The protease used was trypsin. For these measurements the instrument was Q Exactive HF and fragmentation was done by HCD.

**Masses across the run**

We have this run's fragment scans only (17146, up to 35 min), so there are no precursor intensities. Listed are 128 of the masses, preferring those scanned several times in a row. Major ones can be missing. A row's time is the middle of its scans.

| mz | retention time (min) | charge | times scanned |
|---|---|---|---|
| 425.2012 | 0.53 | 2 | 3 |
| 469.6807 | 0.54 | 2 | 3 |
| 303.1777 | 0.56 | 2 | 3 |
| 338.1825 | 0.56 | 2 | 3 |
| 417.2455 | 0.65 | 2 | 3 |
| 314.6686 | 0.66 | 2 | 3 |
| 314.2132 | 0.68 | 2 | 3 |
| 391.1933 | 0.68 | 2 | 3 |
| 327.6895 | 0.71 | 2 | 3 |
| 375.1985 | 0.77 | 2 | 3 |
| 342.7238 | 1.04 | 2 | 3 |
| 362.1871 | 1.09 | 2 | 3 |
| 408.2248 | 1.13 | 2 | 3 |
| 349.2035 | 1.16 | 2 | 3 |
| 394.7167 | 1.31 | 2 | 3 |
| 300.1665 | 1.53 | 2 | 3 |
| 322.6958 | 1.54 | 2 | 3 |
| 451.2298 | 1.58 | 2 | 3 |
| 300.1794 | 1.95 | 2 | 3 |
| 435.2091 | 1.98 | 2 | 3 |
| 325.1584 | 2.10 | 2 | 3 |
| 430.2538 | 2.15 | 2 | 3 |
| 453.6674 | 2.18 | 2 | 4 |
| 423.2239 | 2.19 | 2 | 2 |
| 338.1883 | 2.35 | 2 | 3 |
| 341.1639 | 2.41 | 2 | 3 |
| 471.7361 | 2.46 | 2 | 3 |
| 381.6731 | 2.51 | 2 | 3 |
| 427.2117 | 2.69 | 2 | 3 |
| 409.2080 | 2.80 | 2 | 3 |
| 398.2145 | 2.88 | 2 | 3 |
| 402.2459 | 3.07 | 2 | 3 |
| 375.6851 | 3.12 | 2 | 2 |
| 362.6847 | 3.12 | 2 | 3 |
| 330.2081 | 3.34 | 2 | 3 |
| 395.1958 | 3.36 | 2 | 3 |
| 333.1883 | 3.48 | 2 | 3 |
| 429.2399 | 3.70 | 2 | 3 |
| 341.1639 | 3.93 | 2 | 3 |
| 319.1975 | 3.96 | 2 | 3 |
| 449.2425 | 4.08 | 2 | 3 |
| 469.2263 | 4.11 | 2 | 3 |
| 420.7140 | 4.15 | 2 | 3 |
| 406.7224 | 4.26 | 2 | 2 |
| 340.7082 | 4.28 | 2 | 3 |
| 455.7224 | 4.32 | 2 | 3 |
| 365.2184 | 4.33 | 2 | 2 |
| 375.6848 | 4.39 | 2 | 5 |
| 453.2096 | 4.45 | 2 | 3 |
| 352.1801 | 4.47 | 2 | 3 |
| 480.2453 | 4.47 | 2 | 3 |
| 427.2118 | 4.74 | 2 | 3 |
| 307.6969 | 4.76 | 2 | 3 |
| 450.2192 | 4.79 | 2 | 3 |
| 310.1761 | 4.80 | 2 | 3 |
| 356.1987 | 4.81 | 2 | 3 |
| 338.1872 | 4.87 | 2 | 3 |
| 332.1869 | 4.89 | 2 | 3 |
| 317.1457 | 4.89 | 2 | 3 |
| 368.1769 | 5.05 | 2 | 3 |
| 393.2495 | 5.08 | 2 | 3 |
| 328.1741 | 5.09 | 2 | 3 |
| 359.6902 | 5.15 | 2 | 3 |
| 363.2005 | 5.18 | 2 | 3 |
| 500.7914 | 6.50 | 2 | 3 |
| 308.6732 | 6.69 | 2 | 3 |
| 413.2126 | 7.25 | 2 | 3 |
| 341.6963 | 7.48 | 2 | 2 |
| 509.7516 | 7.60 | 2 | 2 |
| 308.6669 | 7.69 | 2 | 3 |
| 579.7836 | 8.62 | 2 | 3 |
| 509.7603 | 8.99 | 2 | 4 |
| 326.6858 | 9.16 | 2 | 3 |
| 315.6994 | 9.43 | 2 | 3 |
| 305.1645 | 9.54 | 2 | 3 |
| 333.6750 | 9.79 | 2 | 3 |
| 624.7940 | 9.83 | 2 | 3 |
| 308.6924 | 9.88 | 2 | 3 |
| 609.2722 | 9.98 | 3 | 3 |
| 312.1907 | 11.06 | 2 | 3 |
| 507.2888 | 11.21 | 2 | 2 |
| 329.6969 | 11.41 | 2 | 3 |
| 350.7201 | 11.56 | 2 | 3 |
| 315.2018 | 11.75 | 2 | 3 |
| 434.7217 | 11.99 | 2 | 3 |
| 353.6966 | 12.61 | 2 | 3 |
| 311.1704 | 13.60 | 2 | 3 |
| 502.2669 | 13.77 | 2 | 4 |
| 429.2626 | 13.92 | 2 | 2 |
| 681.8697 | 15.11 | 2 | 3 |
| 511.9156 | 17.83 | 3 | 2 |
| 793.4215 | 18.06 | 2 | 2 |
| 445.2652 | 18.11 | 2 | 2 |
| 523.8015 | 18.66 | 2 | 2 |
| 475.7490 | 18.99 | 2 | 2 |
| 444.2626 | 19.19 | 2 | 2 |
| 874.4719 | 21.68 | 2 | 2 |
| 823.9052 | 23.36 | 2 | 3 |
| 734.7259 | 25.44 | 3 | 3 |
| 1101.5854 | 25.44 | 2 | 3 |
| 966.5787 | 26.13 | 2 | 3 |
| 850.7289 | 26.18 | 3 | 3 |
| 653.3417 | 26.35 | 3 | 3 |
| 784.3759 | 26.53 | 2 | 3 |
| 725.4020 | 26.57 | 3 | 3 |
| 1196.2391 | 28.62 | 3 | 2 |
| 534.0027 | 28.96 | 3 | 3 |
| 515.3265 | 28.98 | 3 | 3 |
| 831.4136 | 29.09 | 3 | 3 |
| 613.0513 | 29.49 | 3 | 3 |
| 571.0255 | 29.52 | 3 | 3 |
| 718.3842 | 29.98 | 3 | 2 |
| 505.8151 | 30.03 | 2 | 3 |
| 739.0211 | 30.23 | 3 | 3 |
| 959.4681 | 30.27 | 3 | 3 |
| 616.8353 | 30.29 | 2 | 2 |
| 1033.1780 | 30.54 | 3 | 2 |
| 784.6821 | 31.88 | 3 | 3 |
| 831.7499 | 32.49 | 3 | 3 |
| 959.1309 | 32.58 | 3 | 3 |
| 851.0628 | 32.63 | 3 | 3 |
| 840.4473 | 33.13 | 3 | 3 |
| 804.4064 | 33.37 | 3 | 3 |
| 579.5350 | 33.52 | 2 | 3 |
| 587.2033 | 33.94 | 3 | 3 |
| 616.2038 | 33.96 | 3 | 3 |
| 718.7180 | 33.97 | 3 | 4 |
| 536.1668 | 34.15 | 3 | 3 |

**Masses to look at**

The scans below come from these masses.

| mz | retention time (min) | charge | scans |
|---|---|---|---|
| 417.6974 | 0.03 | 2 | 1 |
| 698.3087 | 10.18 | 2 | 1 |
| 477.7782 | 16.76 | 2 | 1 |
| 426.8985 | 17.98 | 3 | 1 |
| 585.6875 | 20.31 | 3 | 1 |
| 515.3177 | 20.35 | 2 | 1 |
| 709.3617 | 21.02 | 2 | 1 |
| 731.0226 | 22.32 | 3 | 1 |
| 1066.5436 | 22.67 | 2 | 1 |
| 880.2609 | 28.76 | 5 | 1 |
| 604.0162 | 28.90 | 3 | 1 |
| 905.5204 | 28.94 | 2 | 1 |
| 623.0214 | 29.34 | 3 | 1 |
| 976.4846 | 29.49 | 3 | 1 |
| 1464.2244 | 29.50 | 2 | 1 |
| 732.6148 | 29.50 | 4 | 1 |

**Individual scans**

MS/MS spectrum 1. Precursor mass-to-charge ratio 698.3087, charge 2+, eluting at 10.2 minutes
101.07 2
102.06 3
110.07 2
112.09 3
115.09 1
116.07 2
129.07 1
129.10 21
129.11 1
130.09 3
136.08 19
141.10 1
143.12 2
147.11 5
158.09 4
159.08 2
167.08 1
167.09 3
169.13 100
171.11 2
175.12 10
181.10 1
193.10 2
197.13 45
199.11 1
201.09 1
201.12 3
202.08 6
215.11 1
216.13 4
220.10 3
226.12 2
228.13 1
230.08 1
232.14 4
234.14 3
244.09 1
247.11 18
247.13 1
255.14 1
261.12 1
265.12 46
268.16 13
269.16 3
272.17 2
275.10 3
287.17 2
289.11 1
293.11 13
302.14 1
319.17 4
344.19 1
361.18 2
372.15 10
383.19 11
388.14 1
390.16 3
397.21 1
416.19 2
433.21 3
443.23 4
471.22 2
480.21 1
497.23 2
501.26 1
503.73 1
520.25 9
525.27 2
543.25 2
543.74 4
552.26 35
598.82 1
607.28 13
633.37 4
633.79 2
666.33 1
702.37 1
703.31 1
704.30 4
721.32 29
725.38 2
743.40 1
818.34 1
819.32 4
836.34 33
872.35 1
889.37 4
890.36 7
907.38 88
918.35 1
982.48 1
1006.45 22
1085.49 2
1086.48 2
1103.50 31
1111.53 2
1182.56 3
Call: EYPVADNSSNSGR
Estimated probability: 99%
Peak annotations: y_1 (175.12); y_2 (232.14); y_3 (319.17); y_4 (433.21); y_5 (520.25); y_6 (607.28); y_7 (721.32); y_8 (836.34); y_9 (907.38); y_10 (1006.45); y_10++ (503.73); y_11 (1103.50); y_11++ (552.26); y_12++ (633.79); b_2 (293.11); b_3 (390.16); y_1-NH3 (158.09); y_2-NH3 (215.11); y_3-NH3 (302.14); y_4-NH3 (416.19); y_7-H2O (703.31); y_7-NH3 (704.30); y_8-H2O (818.34); y_8-NH3 (819.32); y_9-H2O (889.37); y_9-NH3 (890.36); y_11-H2O (1085.49); y_11-NH3 (1086.48); y_11-H2O++ (543.25); y_11-NH3++ (543.74); b_2-H2O (275.10); b_3-H2O (372.15); b_4-H2O (471.22); a_1 (102.06); a_2 (265.12); VA-CO internal (143.12); PV-CO internal (169.13); VA internal (171.11); PV internal (197.13); DN internal (230.08); YP internal (261.12); PVA internal (268.16); NSS internal (289.11); PVAD internal (383.19); ADNS internal (388.14); PVADN internal (497.23); imm R-NH3 (112.09); imm R (129.11); imm Y (136.08)

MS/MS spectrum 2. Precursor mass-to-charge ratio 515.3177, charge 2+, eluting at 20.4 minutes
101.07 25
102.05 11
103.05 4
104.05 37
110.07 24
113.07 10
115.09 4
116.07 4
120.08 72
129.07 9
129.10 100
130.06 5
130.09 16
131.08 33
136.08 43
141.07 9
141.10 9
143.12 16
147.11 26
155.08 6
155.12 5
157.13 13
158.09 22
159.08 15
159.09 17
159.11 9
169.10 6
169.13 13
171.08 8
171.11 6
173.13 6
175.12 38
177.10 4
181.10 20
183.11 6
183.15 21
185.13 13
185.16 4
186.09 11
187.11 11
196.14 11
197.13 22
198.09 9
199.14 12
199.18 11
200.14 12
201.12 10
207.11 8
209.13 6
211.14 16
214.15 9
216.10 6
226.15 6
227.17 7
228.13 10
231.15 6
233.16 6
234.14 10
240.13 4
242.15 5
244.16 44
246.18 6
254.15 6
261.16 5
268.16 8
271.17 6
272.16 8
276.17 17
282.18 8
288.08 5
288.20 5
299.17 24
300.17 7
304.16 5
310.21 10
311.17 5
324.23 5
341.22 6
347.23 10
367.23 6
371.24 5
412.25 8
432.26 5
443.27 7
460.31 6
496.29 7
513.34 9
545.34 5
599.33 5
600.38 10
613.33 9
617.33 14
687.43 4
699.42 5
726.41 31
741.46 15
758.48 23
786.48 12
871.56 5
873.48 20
Call: [+57.0215]-TLANLLLSK
Estimated probability: 75%
Peak annotations: y_1 (147.11); y_2 (234.14); y_3 (347.23); y_4 (460.31); y_6 (687.43); y_7 (758.48); y_8 (871.56); b_1 (159.08); b_2 (272.16); y_1-H2O (129.10); y_1-NH3 (130.09); b_2-H2O (254.15); a_1 (131.08); a_2 (244.16)

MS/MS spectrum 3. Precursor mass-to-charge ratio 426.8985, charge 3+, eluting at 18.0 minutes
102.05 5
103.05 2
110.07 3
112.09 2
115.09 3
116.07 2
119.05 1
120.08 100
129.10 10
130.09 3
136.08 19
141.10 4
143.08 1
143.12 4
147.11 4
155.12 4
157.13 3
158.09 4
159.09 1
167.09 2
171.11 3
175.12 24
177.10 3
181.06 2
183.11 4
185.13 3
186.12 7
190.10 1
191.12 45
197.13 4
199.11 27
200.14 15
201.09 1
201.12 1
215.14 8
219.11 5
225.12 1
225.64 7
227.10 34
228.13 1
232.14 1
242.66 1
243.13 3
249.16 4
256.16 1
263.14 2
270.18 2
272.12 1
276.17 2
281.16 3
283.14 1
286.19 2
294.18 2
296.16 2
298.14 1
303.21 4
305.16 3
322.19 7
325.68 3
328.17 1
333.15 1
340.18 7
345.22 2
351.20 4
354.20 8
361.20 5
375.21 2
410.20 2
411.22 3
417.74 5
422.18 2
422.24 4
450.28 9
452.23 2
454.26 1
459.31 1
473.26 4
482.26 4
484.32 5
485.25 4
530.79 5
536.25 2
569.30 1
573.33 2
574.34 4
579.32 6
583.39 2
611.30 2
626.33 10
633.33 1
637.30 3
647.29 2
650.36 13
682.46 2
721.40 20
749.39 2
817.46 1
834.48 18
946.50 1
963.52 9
Call: AFPELAAEFKR
Estimated probability: 99%
Peak annotations: y_1 (175.12); y_2 (303.21); y_3 (450.28); y_3++ (225.64); y_4 (579.32); y_5 (650.36); y_5++ (325.68); y_6 (721.40); y_6++ (361.20); y_7 (834.48); y_7++ (417.74); y_8 (963.52); y_8++ (482.26); y_9++ (530.79); y_9+++ (354.20); b_2 (219.11); y_1-NH3 (158.09); y_2-NH3 (286.19); y_4-H2O++ (281.16); y_5-NH3 (633.33); y_7-NH3 (817.46); y_8-NH3 (946.50); y_8-H2O++ (473.26); a_2 (191.12); AA-CO internal (115.09); AA internal (143.08); LA-CO internal (157.13); LA internal (185.13); PE-CO internal (199.11); AE internal (201.09); EL-CO internal (215.14); EL-H2O internal (225.12); PE internal (227.10); EL internal (243.13); LAA internal (256.16); AAE internal (272.12); FK internal (276.17); PEL internal (340.18); PELA internal (411.22); PELAAE internal (611.30); imm E (102.05); imm R-NH3 (112.09); imm F (120.08)

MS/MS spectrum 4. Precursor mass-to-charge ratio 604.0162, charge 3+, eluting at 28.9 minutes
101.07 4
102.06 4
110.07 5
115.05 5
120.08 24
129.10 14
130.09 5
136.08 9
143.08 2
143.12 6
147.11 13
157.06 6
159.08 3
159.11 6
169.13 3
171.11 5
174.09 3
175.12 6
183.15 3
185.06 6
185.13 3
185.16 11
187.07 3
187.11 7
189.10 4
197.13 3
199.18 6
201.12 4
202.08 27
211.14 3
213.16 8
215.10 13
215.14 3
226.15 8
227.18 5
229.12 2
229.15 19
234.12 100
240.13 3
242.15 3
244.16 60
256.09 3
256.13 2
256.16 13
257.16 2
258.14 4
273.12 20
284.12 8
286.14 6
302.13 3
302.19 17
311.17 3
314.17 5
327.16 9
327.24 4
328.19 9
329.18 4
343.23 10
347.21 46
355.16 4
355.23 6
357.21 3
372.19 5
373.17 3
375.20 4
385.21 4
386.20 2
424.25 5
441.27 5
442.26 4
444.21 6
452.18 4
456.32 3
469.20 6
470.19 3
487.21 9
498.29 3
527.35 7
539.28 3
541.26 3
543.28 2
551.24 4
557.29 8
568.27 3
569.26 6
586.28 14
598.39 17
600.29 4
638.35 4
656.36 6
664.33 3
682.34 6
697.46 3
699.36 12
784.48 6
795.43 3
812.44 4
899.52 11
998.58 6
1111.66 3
Call: SNAVDVIIVDSVAALVPK
Estimated probability: 99%
Peak annotations: y_1 (147.11); y_2 (244.16); y_3 (343.23); y_4 (456.32); y_5 (527.35); y_6 (598.39); y_7 (697.46); y_8 (784.48); y_9 (899.52); y_10 (998.58); y_11 (1111.66); b_2 (202.08); b_3 (273.12); b_4 (372.19); b_5 (487.21); b_6 (586.28); b_7 (699.36); b_8 (812.44); y_1-H2O (129.10); y_1-NH3 (130.09); y_2-H2O (226.15); b_2-NH3 (185.06); b_3-NH3 (256.09); b_4-NH3 (355.16); b_5-H2O (469.20); b_5-NH3 (470.19); b_6-H2O (568.27); b_6-NH3 (569.26); b_7-NH3 (682.34); b_8-NH3 (795.43); a_2 (174.09); SVA-H2O internal (240.13); VAA internal (242.15); AAL internal (256.16); SVA internal (258.14); VDS-H2O internal (284.12); AVD internal (286.14); VDS internal (302.13); VDV internal (314.17); DVI internal (328.19); VAAL internal (355.23); AVDV internal (385.21); DVII internal (441.27)

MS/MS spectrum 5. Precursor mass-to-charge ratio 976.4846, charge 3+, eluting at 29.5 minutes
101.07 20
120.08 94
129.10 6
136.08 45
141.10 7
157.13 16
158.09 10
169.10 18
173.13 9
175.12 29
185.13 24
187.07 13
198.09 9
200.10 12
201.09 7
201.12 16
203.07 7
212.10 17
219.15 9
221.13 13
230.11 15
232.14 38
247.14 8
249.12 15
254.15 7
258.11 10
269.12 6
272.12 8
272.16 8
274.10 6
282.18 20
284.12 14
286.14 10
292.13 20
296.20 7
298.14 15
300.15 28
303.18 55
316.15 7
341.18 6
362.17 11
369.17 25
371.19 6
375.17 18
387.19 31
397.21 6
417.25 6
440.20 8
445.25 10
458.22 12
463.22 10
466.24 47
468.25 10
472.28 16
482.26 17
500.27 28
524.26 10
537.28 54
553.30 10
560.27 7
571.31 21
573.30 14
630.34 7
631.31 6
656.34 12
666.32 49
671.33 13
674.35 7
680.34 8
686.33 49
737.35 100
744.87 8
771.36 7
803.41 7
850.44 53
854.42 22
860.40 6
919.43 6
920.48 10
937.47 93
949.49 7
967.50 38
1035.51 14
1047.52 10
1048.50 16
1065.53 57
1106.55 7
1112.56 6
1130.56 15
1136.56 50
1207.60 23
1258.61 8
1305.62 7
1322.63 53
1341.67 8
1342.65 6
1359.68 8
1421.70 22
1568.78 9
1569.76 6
Call: LADSLADPALYQTFVDAAQSIAEAYAGR
Estimated probability: 99%
Peak annotations: y_1 (175.12); y_2 (232.14); y_3 (303.18); y_4 (466.24); y_5 (537.28); y_6 (666.32); y_7 (737.35); y_8 (850.44); y_9 (937.47); y_10 (1065.53); y_11 (1136.56); y_12 (1207.60); y_13 (1322.63); y_14 (1421.70); y_15 (1568.78); b_2 (185.13); b_3 (300.15); b_4 (387.19); b_5 (500.27); b_6 (571.31); b_7 (686.33); b_9 (854.42); b_10 (967.50); b_11 (1130.56); b_12 (1258.61); b_13 (1359.68); y_1-NH3 (158.09); y_10-H2O (1047.52); y_10-NH3 (1048.50); y_10-H2O++ (524.26); y_11-NH3++ (560.27); b_4-H2O (369.17); b_5-H2O (482.26); b_6-H2O (553.30); b_10-H2O (949.49); b_11-H2O (1112.56); b_13-H2O (1341.67); b_13-NH3 (1342.65); a_2 (157.13); a_3 (272.16); a_5 (472.28); PA-CO internal (141.10); PA internal (169.10); SL-CO internal (173.13); AD internal (187.07); AQ internal (200.10); AE internal (201.09); SL internal (201.12); DS internal (203.07); QT-H2O internal (212.10); FV-CO internal (219.15); TF-CO internal (221.13); QT internal (230.11); FV internal (247.14); TF internal (249.12); DAA internal (258.11); AEA internal (272.12); ADS internal (274.10); PAL internal (282.18); ADP internal (284.12); YQ internal (292.13); DSL-H2O internal (298.14); DSL internal (316.15); FVD internal (362.17); LADP internal (397.21); TFVD internal (463.22); PALYQ internal (573.30); PALYQT internal (674.35); imm Q (101.07); imm F (120.08); imm Y (136.08)

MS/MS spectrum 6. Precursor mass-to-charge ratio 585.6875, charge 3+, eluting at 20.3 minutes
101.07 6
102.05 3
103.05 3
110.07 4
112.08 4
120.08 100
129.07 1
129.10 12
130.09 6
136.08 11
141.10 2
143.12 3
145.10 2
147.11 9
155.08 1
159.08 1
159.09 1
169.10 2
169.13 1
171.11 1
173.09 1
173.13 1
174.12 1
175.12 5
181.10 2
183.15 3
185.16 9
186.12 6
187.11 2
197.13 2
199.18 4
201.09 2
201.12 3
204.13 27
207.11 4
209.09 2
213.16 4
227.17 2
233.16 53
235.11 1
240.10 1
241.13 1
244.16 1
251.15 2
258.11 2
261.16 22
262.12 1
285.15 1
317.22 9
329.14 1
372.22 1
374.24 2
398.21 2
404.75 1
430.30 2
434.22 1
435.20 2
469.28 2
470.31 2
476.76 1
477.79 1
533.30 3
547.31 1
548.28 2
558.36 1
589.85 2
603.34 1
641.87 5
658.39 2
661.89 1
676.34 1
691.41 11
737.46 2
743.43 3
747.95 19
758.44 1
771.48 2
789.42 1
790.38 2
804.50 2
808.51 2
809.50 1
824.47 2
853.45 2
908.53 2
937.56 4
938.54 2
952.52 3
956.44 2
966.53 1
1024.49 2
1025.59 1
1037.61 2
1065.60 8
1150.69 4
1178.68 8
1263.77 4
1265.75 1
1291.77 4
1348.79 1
Call: FLLVTRPAVAEQLIGK
Estimated probability: 99%
Peak annotations: y_1 (147.11); y_2 (204.13); y_3 (317.22); y_4 (430.30); y_5 (558.36); y_7 (758.44); y_10 (1025.59); y_12++ (641.87); y_13++ (691.41); y_14++ (747.95); y_15++ (804.50); b_2 (261.16); b_3 (374.24); y_1-H2O (129.10); y_1-NH3 (130.09); y_2-H2O (186.12); y_2-NH3 (187.11); b_7-H2O (809.50); a_2 (233.16); PA-CO internal (141.10); AV-CO internal (143.12); PA internal (169.10); AV internal (171.11); AE-CO internal (173.09); VT-CO internal (173.13); LV-CO internal (185.16); LL-CO internal (199.18); AE internal (201.09); VT internal (201.12); LV internal (213.16); LL internal (227.17); EQ-H2O internal (240.10); EQ internal (258.11); AEQ internal (329.14); LVTR internal (470.31); imm Q (101.07); imm E (102.05); imm F (120.08)

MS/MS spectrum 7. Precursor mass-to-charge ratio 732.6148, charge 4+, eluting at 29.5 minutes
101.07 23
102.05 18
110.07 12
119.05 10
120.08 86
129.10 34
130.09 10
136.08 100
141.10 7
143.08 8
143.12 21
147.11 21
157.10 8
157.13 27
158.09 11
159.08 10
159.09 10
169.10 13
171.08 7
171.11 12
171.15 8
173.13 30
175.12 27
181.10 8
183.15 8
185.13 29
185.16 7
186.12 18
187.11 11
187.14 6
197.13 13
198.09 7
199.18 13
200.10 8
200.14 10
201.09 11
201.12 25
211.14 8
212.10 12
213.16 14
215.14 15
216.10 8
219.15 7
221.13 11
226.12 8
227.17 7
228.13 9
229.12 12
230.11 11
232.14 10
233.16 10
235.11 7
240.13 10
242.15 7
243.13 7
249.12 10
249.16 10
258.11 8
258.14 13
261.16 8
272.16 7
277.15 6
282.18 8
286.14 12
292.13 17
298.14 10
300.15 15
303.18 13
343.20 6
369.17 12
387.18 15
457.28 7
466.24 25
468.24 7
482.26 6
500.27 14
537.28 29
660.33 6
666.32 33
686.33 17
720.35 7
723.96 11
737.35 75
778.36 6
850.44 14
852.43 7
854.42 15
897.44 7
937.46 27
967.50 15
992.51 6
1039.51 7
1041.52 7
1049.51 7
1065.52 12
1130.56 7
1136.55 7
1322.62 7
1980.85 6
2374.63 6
The same neutral mass as scan 5, at another charge and at about the same time. Recurring here: that scan's y_5, y_6, y_7, y_8, y_9, y_10, y_11 and y_13.
Call: LADSLADPALYQTFVDAAQSIAEAYAGR
Estimated probability: 99%
Peak annotations: y_1 (175.12); y_2 (232.14); y_3 (303.18); y_4 (466.24); y_5 (537.28); y_6 (666.32); y_7 (737.35); y_8 (850.44); y_9 (937.46); y_10 (1065.52); y_11 (1136.55); y_13 (1322.62); b_2 (185.13); b_3 (300.15); b_4 (387.18); b_5 (500.27); b_7 (686.33); b_9 (854.42); b_10 (967.50); b_11 (1130.56); y_1-NH3 (158.09); b_4-H2O (369.17); b_5-H2O (482.26); a_2 (157.13); a_3 (272.16); PA-CO internal (141.10); AA internal (143.08); PA internal (169.10); SL-CO internal (173.13); QS-H2O internal (198.09); AQ internal (200.10); AE internal (201.09); SL internal (201.12); QT-H2O internal (212.10); QS internal (216.10); TF-CO internal (221.13); QT internal (230.11); AY internal (235.11); TF internal (249.12); LY-CO internal (249.16); LY internal (277.15); PAL internal (282.18); VDA internal (286.14); YQ internal (292.13); imm Q (101.07); imm E (102.05); imm F (120.08); imm Y (136.08)

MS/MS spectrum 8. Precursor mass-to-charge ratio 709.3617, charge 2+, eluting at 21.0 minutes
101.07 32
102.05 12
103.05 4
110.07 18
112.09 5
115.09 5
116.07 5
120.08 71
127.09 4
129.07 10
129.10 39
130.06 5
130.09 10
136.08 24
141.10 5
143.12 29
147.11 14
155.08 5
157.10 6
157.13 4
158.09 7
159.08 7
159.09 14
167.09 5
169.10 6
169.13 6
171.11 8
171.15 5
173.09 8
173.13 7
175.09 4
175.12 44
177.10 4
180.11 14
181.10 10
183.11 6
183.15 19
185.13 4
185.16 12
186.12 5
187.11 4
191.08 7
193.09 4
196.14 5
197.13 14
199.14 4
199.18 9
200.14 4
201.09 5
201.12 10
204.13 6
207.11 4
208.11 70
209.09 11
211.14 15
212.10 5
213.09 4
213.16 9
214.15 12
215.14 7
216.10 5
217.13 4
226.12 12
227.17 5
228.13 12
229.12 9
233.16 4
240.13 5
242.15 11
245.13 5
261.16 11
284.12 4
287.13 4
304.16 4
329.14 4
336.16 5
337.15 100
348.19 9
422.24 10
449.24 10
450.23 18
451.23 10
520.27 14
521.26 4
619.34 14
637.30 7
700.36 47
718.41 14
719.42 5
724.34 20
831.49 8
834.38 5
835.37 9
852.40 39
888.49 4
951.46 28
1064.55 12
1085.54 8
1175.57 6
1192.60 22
Call: QPQLVQSWFER
Estimated probability: 99%
Peak annotations: y_1 (175.12); y_2 (304.16); y_3 (451.23); y_4 (637.30); y_5 (724.34); y_6 (852.40); y_7 (951.46); y_8 (1064.55); y_9 (1192.60); b_2 (226.12); y_1-NH3 (158.09); y_2-NH3 (287.13); y_6-H2O (834.38); y_6-NH3 (835.37); y_9-NH3 (1175.57); b_2-H2O (208.11); b_2-NH3 (209.09); b_3-H2O (336.16); b_3-NH3 (337.15); b_4-NH3 (450.23); a_1 (101.07); p-H2O++ (700.36); LV-CO internal (185.16); VQ-CO internal (200.14); LV internal (213.16); QL-CO internal (214.15); QS internal (216.10); VQ internal (228.13); QL internal (242.15); imm E (102.05); imm R-NH3 (112.09); imm F (120.08); imm W (159.09)

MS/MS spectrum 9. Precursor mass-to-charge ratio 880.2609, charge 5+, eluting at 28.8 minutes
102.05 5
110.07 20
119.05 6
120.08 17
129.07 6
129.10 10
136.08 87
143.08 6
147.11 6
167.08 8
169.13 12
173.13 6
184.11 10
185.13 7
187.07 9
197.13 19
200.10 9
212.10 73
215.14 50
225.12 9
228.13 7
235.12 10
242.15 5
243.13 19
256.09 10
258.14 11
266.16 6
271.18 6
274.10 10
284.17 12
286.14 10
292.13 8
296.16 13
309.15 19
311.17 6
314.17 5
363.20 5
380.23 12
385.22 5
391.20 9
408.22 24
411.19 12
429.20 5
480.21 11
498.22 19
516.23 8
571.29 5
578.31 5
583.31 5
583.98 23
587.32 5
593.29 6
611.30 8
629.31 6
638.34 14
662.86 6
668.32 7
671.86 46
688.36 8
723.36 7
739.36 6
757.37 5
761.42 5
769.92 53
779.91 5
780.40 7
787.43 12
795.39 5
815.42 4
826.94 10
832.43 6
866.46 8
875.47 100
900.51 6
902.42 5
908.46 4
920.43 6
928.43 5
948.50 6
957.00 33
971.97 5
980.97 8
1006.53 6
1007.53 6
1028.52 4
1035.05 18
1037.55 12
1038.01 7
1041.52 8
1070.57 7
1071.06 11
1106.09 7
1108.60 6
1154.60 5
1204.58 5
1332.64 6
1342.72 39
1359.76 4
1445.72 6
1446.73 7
Call: unassigned

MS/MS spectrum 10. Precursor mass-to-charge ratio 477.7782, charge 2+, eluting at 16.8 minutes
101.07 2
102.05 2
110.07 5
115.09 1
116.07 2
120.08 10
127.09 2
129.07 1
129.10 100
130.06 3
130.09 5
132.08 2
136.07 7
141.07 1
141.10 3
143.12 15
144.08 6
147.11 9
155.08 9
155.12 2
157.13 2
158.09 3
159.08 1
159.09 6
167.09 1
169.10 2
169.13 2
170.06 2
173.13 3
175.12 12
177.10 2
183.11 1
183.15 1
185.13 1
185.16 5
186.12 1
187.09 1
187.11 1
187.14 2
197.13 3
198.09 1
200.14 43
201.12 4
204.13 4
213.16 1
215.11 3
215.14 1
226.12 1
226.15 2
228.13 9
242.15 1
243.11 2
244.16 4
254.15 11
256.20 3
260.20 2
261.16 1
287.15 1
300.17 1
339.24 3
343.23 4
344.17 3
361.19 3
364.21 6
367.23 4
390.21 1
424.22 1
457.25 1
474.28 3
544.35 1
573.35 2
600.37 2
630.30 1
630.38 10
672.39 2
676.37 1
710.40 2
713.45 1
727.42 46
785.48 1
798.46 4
Call: [+57.0215]-VAPGVIWR
Estimated probability: 85%
Peak annotations: y_1 (175.12); y_2 (361.19); y_3 (474.28); y_4 (573.35); y_6 (727.42); y_6++ (364.21); y_7 (798.46); b_2 (228.13); y_1-NH3 (158.09); y_2-NH3 (344.17); y_3-NH3 (457.25); y_6-NH3 (710.40); a_1 (129.10); a_2 (200.14); PG-CO internal (127.09); AP-CO internal (141.10); PG internal (155.08); AP internal (169.10); VI-CO internal (185.16); VI internal (213.16); APG internal (226.12); PGV internal (254.15); IW internal (300.17); PGVI internal (367.23); imm W (159.09)

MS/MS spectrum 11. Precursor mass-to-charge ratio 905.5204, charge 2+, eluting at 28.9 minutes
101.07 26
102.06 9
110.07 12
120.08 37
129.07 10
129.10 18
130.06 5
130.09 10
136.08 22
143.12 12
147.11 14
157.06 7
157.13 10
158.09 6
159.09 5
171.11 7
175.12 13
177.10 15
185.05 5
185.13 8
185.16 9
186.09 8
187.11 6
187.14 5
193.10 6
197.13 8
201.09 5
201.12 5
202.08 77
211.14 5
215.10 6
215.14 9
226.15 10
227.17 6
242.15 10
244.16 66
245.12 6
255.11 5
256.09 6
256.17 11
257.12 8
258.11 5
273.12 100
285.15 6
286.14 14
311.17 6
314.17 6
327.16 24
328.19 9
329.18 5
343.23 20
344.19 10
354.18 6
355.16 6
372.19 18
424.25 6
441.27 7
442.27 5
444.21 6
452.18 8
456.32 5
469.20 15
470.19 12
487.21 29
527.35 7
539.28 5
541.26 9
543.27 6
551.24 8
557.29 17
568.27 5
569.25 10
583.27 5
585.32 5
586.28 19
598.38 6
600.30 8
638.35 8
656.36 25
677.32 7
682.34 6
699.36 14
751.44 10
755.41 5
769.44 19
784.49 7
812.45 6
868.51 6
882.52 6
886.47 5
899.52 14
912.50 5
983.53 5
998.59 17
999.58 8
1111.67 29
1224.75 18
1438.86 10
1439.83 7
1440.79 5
The same neutral mass as scan 4, at another charge and at about the same time. Recurring here: scan 4's y_3, y_4, y_5, y_6, y_8, y_9, y_10 and y_11.
Call: SNAVDVIIVDSVAALVPK
Estimated probability: 99%
Peak annotations: y_1 (147.11); y_2 (244.16); y_3 (343.23); y_4 (456.32); y_5 (527.35); y_6 (598.38); y_8 (784.49); y_9 (899.52); y_10 (998.59); y_11 (1111.67); y_12 (1224.75); y_14 (1438.86); b_2 (202.08); b_3 (273.12); b_4 (372.19); b_5 (487.21); b_6 (586.28); b_7 (699.36); b_8 (812.45); y_1-H2O (129.10); y_1-NH3 (130.09); y_2-H2O (226.15); b_2-NH3 (185.05); b_3-H2O (255.11); b_3-NH3 (256.09); b_4-H2O (354.18); b_4-NH3 (355.16); b_5-H2O (469.20); b_5-NH3 (470.19); b_6-H2O (568.27); b_6-NH3 (569.25); b_7-NH3 (682.34); a_3 (245.12); a_4 (344.19); AV-CO internal (143.12); AL-CO internal (157.13); NA-CO internal (158.09); AV internal (171.11); AL internal (185.13); NA internal (186.09); SV internal (187.11); VP internal (197.13); VD internal (215.10); II internal (227.17); VAA internal (242.15); AAL internal (256.17); NAV internal (285.15); AVD internal (286.14); VDV internal (314.17); DVI internal (328.19); SVAA internal (329.18); DVII internal (441.27)

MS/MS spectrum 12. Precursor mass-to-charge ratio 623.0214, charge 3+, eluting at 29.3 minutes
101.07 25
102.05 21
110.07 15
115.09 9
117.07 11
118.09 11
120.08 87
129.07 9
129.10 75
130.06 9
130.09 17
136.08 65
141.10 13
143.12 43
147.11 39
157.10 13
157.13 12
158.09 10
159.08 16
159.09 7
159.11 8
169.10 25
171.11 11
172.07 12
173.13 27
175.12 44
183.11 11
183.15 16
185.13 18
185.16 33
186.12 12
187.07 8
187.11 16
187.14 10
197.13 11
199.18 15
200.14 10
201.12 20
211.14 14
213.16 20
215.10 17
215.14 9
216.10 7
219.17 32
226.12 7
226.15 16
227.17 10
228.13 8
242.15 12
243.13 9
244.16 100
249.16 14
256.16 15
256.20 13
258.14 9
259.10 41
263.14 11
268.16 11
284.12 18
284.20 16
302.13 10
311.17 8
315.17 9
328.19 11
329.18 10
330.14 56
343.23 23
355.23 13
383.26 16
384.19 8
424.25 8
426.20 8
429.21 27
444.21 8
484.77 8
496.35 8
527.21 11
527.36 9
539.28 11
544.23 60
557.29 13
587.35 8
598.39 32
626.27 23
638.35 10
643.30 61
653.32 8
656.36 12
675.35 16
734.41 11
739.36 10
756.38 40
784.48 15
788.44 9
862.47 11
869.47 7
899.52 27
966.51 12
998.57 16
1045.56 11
Against scan 4, this peptide measures about 57.02 Da heavier. Recurring here: scan 4's y_1, y_2, y_3, y_5, y_6, y_8, y_9 and y_10. Moved by the same mass: scan 4's b_2 to 259.10, b_3 to 330.14, b_4 to 429.21, b_5 to 544.23, b_6 to 643.30.
Call: [+57.0215]-SNAVDVIIVDSVAALVPK
Estimated probability: 75%
Peak annotations: y_1 (147.11); y_2 (244.16); y_3 (343.23); y_5 (527.36); y_6 (598.39); y_8 (784.48); y_9 (899.52); y_10 (998.57); b_2 (259.10); b_3 (330.14); b_4 (429.21); b_5 (544.23); b_6 (643.30); b_7 (756.38); b_8 (869.47); y_1-H2O (129.10); y_1-NH3 (130.09); y_2-H2O (226.15); b_5-NH3 (527.21); b_6-NH3 (626.27); b_7-NH3 (739.36); a_1 (117.07); VAA internal (242.15); AAL internal (256.16); SVA internal (258.14); VDS-H2O internal (284.12); ALV internal (284.20); VDS internal (302.13); DVI internal (328.19); SVAA internal (329.18); VAAL internal (355.23)

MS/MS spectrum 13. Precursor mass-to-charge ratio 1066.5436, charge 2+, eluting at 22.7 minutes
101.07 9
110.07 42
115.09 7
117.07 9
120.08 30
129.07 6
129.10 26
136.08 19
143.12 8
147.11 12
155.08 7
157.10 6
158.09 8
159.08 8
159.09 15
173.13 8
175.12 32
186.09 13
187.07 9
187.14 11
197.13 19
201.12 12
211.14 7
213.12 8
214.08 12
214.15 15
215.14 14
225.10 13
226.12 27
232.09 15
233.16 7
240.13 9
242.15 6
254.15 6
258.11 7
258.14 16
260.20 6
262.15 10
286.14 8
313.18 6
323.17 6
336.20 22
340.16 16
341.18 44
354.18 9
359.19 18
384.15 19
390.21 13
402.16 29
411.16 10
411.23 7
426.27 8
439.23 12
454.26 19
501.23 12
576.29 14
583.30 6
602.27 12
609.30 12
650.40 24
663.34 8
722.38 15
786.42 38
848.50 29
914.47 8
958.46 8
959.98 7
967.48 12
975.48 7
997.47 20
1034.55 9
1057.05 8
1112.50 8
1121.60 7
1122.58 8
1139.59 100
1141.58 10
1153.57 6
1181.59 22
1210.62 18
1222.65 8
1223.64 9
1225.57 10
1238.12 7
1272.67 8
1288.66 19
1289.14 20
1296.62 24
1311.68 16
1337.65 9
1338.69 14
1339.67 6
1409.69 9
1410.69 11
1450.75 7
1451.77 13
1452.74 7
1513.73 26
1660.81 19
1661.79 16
Call: SGLTIFSDTAPQQPLWQSR
Estimated probability: 99%
Peak annotations: y_1 (175.12); y_2 (262.15); y_3 (390.21); y_4 (576.29); y_6 (786.42); y_7 (914.47); y_9 (1139.59); y_10 (1210.62); y_11 (1311.68); y_13 (1513.73); y_14 (1660.81); b_3 (258.14); b_4 (359.19); y_1-NH3 (158.09); y_12-NH3 (1409.69); b_3-H2O (240.13); b_4-H2O (341.18); b_5-H2O (454.26); b_10-H2O (975.48); a_2 (117.07); PQQ internal (354.18); imm Q (101.07); imm F (120.08); imm W (159.09); y_12-NH3 13C (1410.69)

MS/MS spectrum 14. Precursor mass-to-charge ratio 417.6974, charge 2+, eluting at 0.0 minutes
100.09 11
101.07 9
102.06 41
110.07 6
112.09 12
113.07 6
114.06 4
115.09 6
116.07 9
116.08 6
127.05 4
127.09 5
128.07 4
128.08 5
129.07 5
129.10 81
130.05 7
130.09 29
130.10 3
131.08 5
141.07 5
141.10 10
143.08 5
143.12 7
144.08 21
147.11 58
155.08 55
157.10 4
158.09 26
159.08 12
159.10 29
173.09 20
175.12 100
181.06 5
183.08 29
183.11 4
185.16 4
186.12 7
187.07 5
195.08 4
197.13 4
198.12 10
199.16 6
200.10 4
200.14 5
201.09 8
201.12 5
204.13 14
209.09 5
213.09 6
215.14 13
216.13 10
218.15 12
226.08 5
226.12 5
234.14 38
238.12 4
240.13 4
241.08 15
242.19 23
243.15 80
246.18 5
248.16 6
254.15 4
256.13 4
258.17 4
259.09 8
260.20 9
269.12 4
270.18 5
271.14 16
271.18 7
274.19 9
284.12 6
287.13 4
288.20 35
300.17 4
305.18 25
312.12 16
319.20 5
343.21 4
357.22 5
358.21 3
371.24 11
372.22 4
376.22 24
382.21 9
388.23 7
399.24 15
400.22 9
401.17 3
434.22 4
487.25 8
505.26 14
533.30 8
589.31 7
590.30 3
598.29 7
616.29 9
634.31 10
Call: EAEEAASK
Estimated probability: 90%
Peak annotations: y_1 (147.11); y_2 (234.14); y_3 (305.18); y_4 (376.22); y_5 (505.26); y_6 (634.31); b_2 (201.09); y_1-H2O (129.10); y_1-NH3 (130.09); y_2-H2O (216.13); y_4-H2O (358.21); y_5-H2O (487.25); y_6-H2O (616.29); b_2-H2O (183.08); b_3-H2O (312.12); a_1 (102.06); a_2 (173.09)

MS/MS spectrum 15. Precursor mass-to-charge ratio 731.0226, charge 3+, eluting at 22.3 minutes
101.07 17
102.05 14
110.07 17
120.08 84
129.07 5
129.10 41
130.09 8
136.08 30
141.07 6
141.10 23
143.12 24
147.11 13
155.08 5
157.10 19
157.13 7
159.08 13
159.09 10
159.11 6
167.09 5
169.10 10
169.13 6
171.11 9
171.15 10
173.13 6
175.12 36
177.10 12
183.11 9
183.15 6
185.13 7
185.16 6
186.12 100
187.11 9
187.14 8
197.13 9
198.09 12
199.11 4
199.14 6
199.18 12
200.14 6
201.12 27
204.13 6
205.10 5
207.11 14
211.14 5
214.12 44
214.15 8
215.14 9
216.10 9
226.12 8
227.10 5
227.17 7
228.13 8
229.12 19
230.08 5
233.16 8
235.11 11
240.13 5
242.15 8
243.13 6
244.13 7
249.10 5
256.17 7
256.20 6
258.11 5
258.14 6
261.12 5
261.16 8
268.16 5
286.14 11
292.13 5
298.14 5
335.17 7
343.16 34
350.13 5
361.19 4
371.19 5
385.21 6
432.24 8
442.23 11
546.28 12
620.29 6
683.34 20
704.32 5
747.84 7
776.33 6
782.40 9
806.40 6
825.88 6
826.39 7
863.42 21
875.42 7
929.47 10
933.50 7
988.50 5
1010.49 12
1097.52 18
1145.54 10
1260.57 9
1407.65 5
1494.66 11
Call: [+57.0215]-GVEVVGVSFDSEFVHNAWR
Estimated probability: 65%
Peak annotations: y_1 (175.12); y_2 (361.19); y_3 (432.24); y_4 (546.28); y_5 (683.34); y_6 (782.40); y_7 (929.47); y_9 (1145.54); y_10 (1260.57); y_11 (1407.65); y_11++ (704.32); y_12 (1494.66); y_12++ (747.84); y_14++ (825.88); y_15++ (875.42); b_2 (214.12); b_3 (343.16); b_4 (442.23); a_2 (186.12); GVS-H2O internal (226.12); GVS internal (244.13); VVG internal (256.17); SFD internal (350.13); EVVG internal (385.21); imm E (102.05); imm H (110.07); imm F (120.08); imm W (159.09); y_14++ 13C (826.39)

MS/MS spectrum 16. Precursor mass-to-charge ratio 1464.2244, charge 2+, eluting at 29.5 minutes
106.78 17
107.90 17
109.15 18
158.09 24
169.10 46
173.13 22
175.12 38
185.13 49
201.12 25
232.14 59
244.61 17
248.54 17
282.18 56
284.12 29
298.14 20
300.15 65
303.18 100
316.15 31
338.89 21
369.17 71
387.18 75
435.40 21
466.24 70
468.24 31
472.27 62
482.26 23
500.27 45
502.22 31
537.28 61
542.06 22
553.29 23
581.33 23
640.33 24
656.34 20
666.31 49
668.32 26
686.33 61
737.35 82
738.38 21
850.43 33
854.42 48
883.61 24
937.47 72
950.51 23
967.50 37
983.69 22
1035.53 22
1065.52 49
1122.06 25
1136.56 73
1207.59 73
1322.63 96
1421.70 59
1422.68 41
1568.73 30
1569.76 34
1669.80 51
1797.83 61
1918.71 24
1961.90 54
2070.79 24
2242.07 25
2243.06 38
Same neutral mass as scan 5, in a different charge state and at about the same time. Recurring here: that scan's y_7, y_8, y_9, y_10, y_11, y_12, y_13 and y_14.
Call: LADSLADPALYQTFVDAAQSIAEAYAGR
Estimated probability: 99%
Peak annotations: y_1 (175.12); y_2 (232.14); y_3 (303.18); y_4 (466.24); y_5 (537.28); y_6 (666.31); y_7 (737.35); y_8 (850.43); y_9 (937.47); y_10 (1065.52); y_11 (1136.56); y_12 (1207.59); y_13 (1322.63); y_14 (1421.70); y_15 (1568.73); y_16 (1669.80); y_17 (1797.83); y_21 (2242.07); b_2 (185.13); b_3 (300.15); b_4 (387.18); b_5 (500.27); b_7 (686.33); b_9 (854.42); b_10 (967.50); y_1-NH3 (158.09); b_4-H2O (369.17); b_5-H2O (482.26); b_6-H2O (553.29); b_7-H2O (668.32); a_5 (472.27); PA internal (169.10); SL-CO internal (173.13); SL internal (201.12); PAL internal (282.18); ADP internal (284.12); DSL-H2O internal (298.14); DSL internal (316.15); y_21 13C (2243.06)

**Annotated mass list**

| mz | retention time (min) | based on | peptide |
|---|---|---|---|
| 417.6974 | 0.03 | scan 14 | EAEEAASK |
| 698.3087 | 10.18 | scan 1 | EYPVADNSSNSGR |
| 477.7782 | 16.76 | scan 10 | [+57.0215]-VAPGVIWR |
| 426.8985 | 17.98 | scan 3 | AFPELAAEFKR |
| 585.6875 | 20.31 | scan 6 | FLLVTRPAVAEQLIGK |
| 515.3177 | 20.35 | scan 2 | [+57.0215]-TLANLLLSK (uncertain) |
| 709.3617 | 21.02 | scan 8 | QPQLVQSWFER |
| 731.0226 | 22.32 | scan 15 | [+57.0215]-GVEVVGVSFDSEFVHNAWR (uncertain) |
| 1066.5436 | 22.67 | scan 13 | SGLTIFSDTAPQQPLWQSR |
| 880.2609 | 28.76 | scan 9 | no label |
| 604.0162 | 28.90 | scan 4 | SNAVDVIIVDSVAALVPK |
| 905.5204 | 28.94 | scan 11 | SNAVDVIIVDSVAALVPK |
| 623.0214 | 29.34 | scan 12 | [+57.0215]-SNAVDVIIVDSVAALVPK (uncertain) |
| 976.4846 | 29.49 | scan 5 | LADSLADPALYQTFVDAAQSIAEAYAGR |
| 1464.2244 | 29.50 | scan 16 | LADSLADPALYQTFVDAAQSIAEAYAGR |
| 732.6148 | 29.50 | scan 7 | LADSLADPALYQTFVDAAQSIAEAYAGR |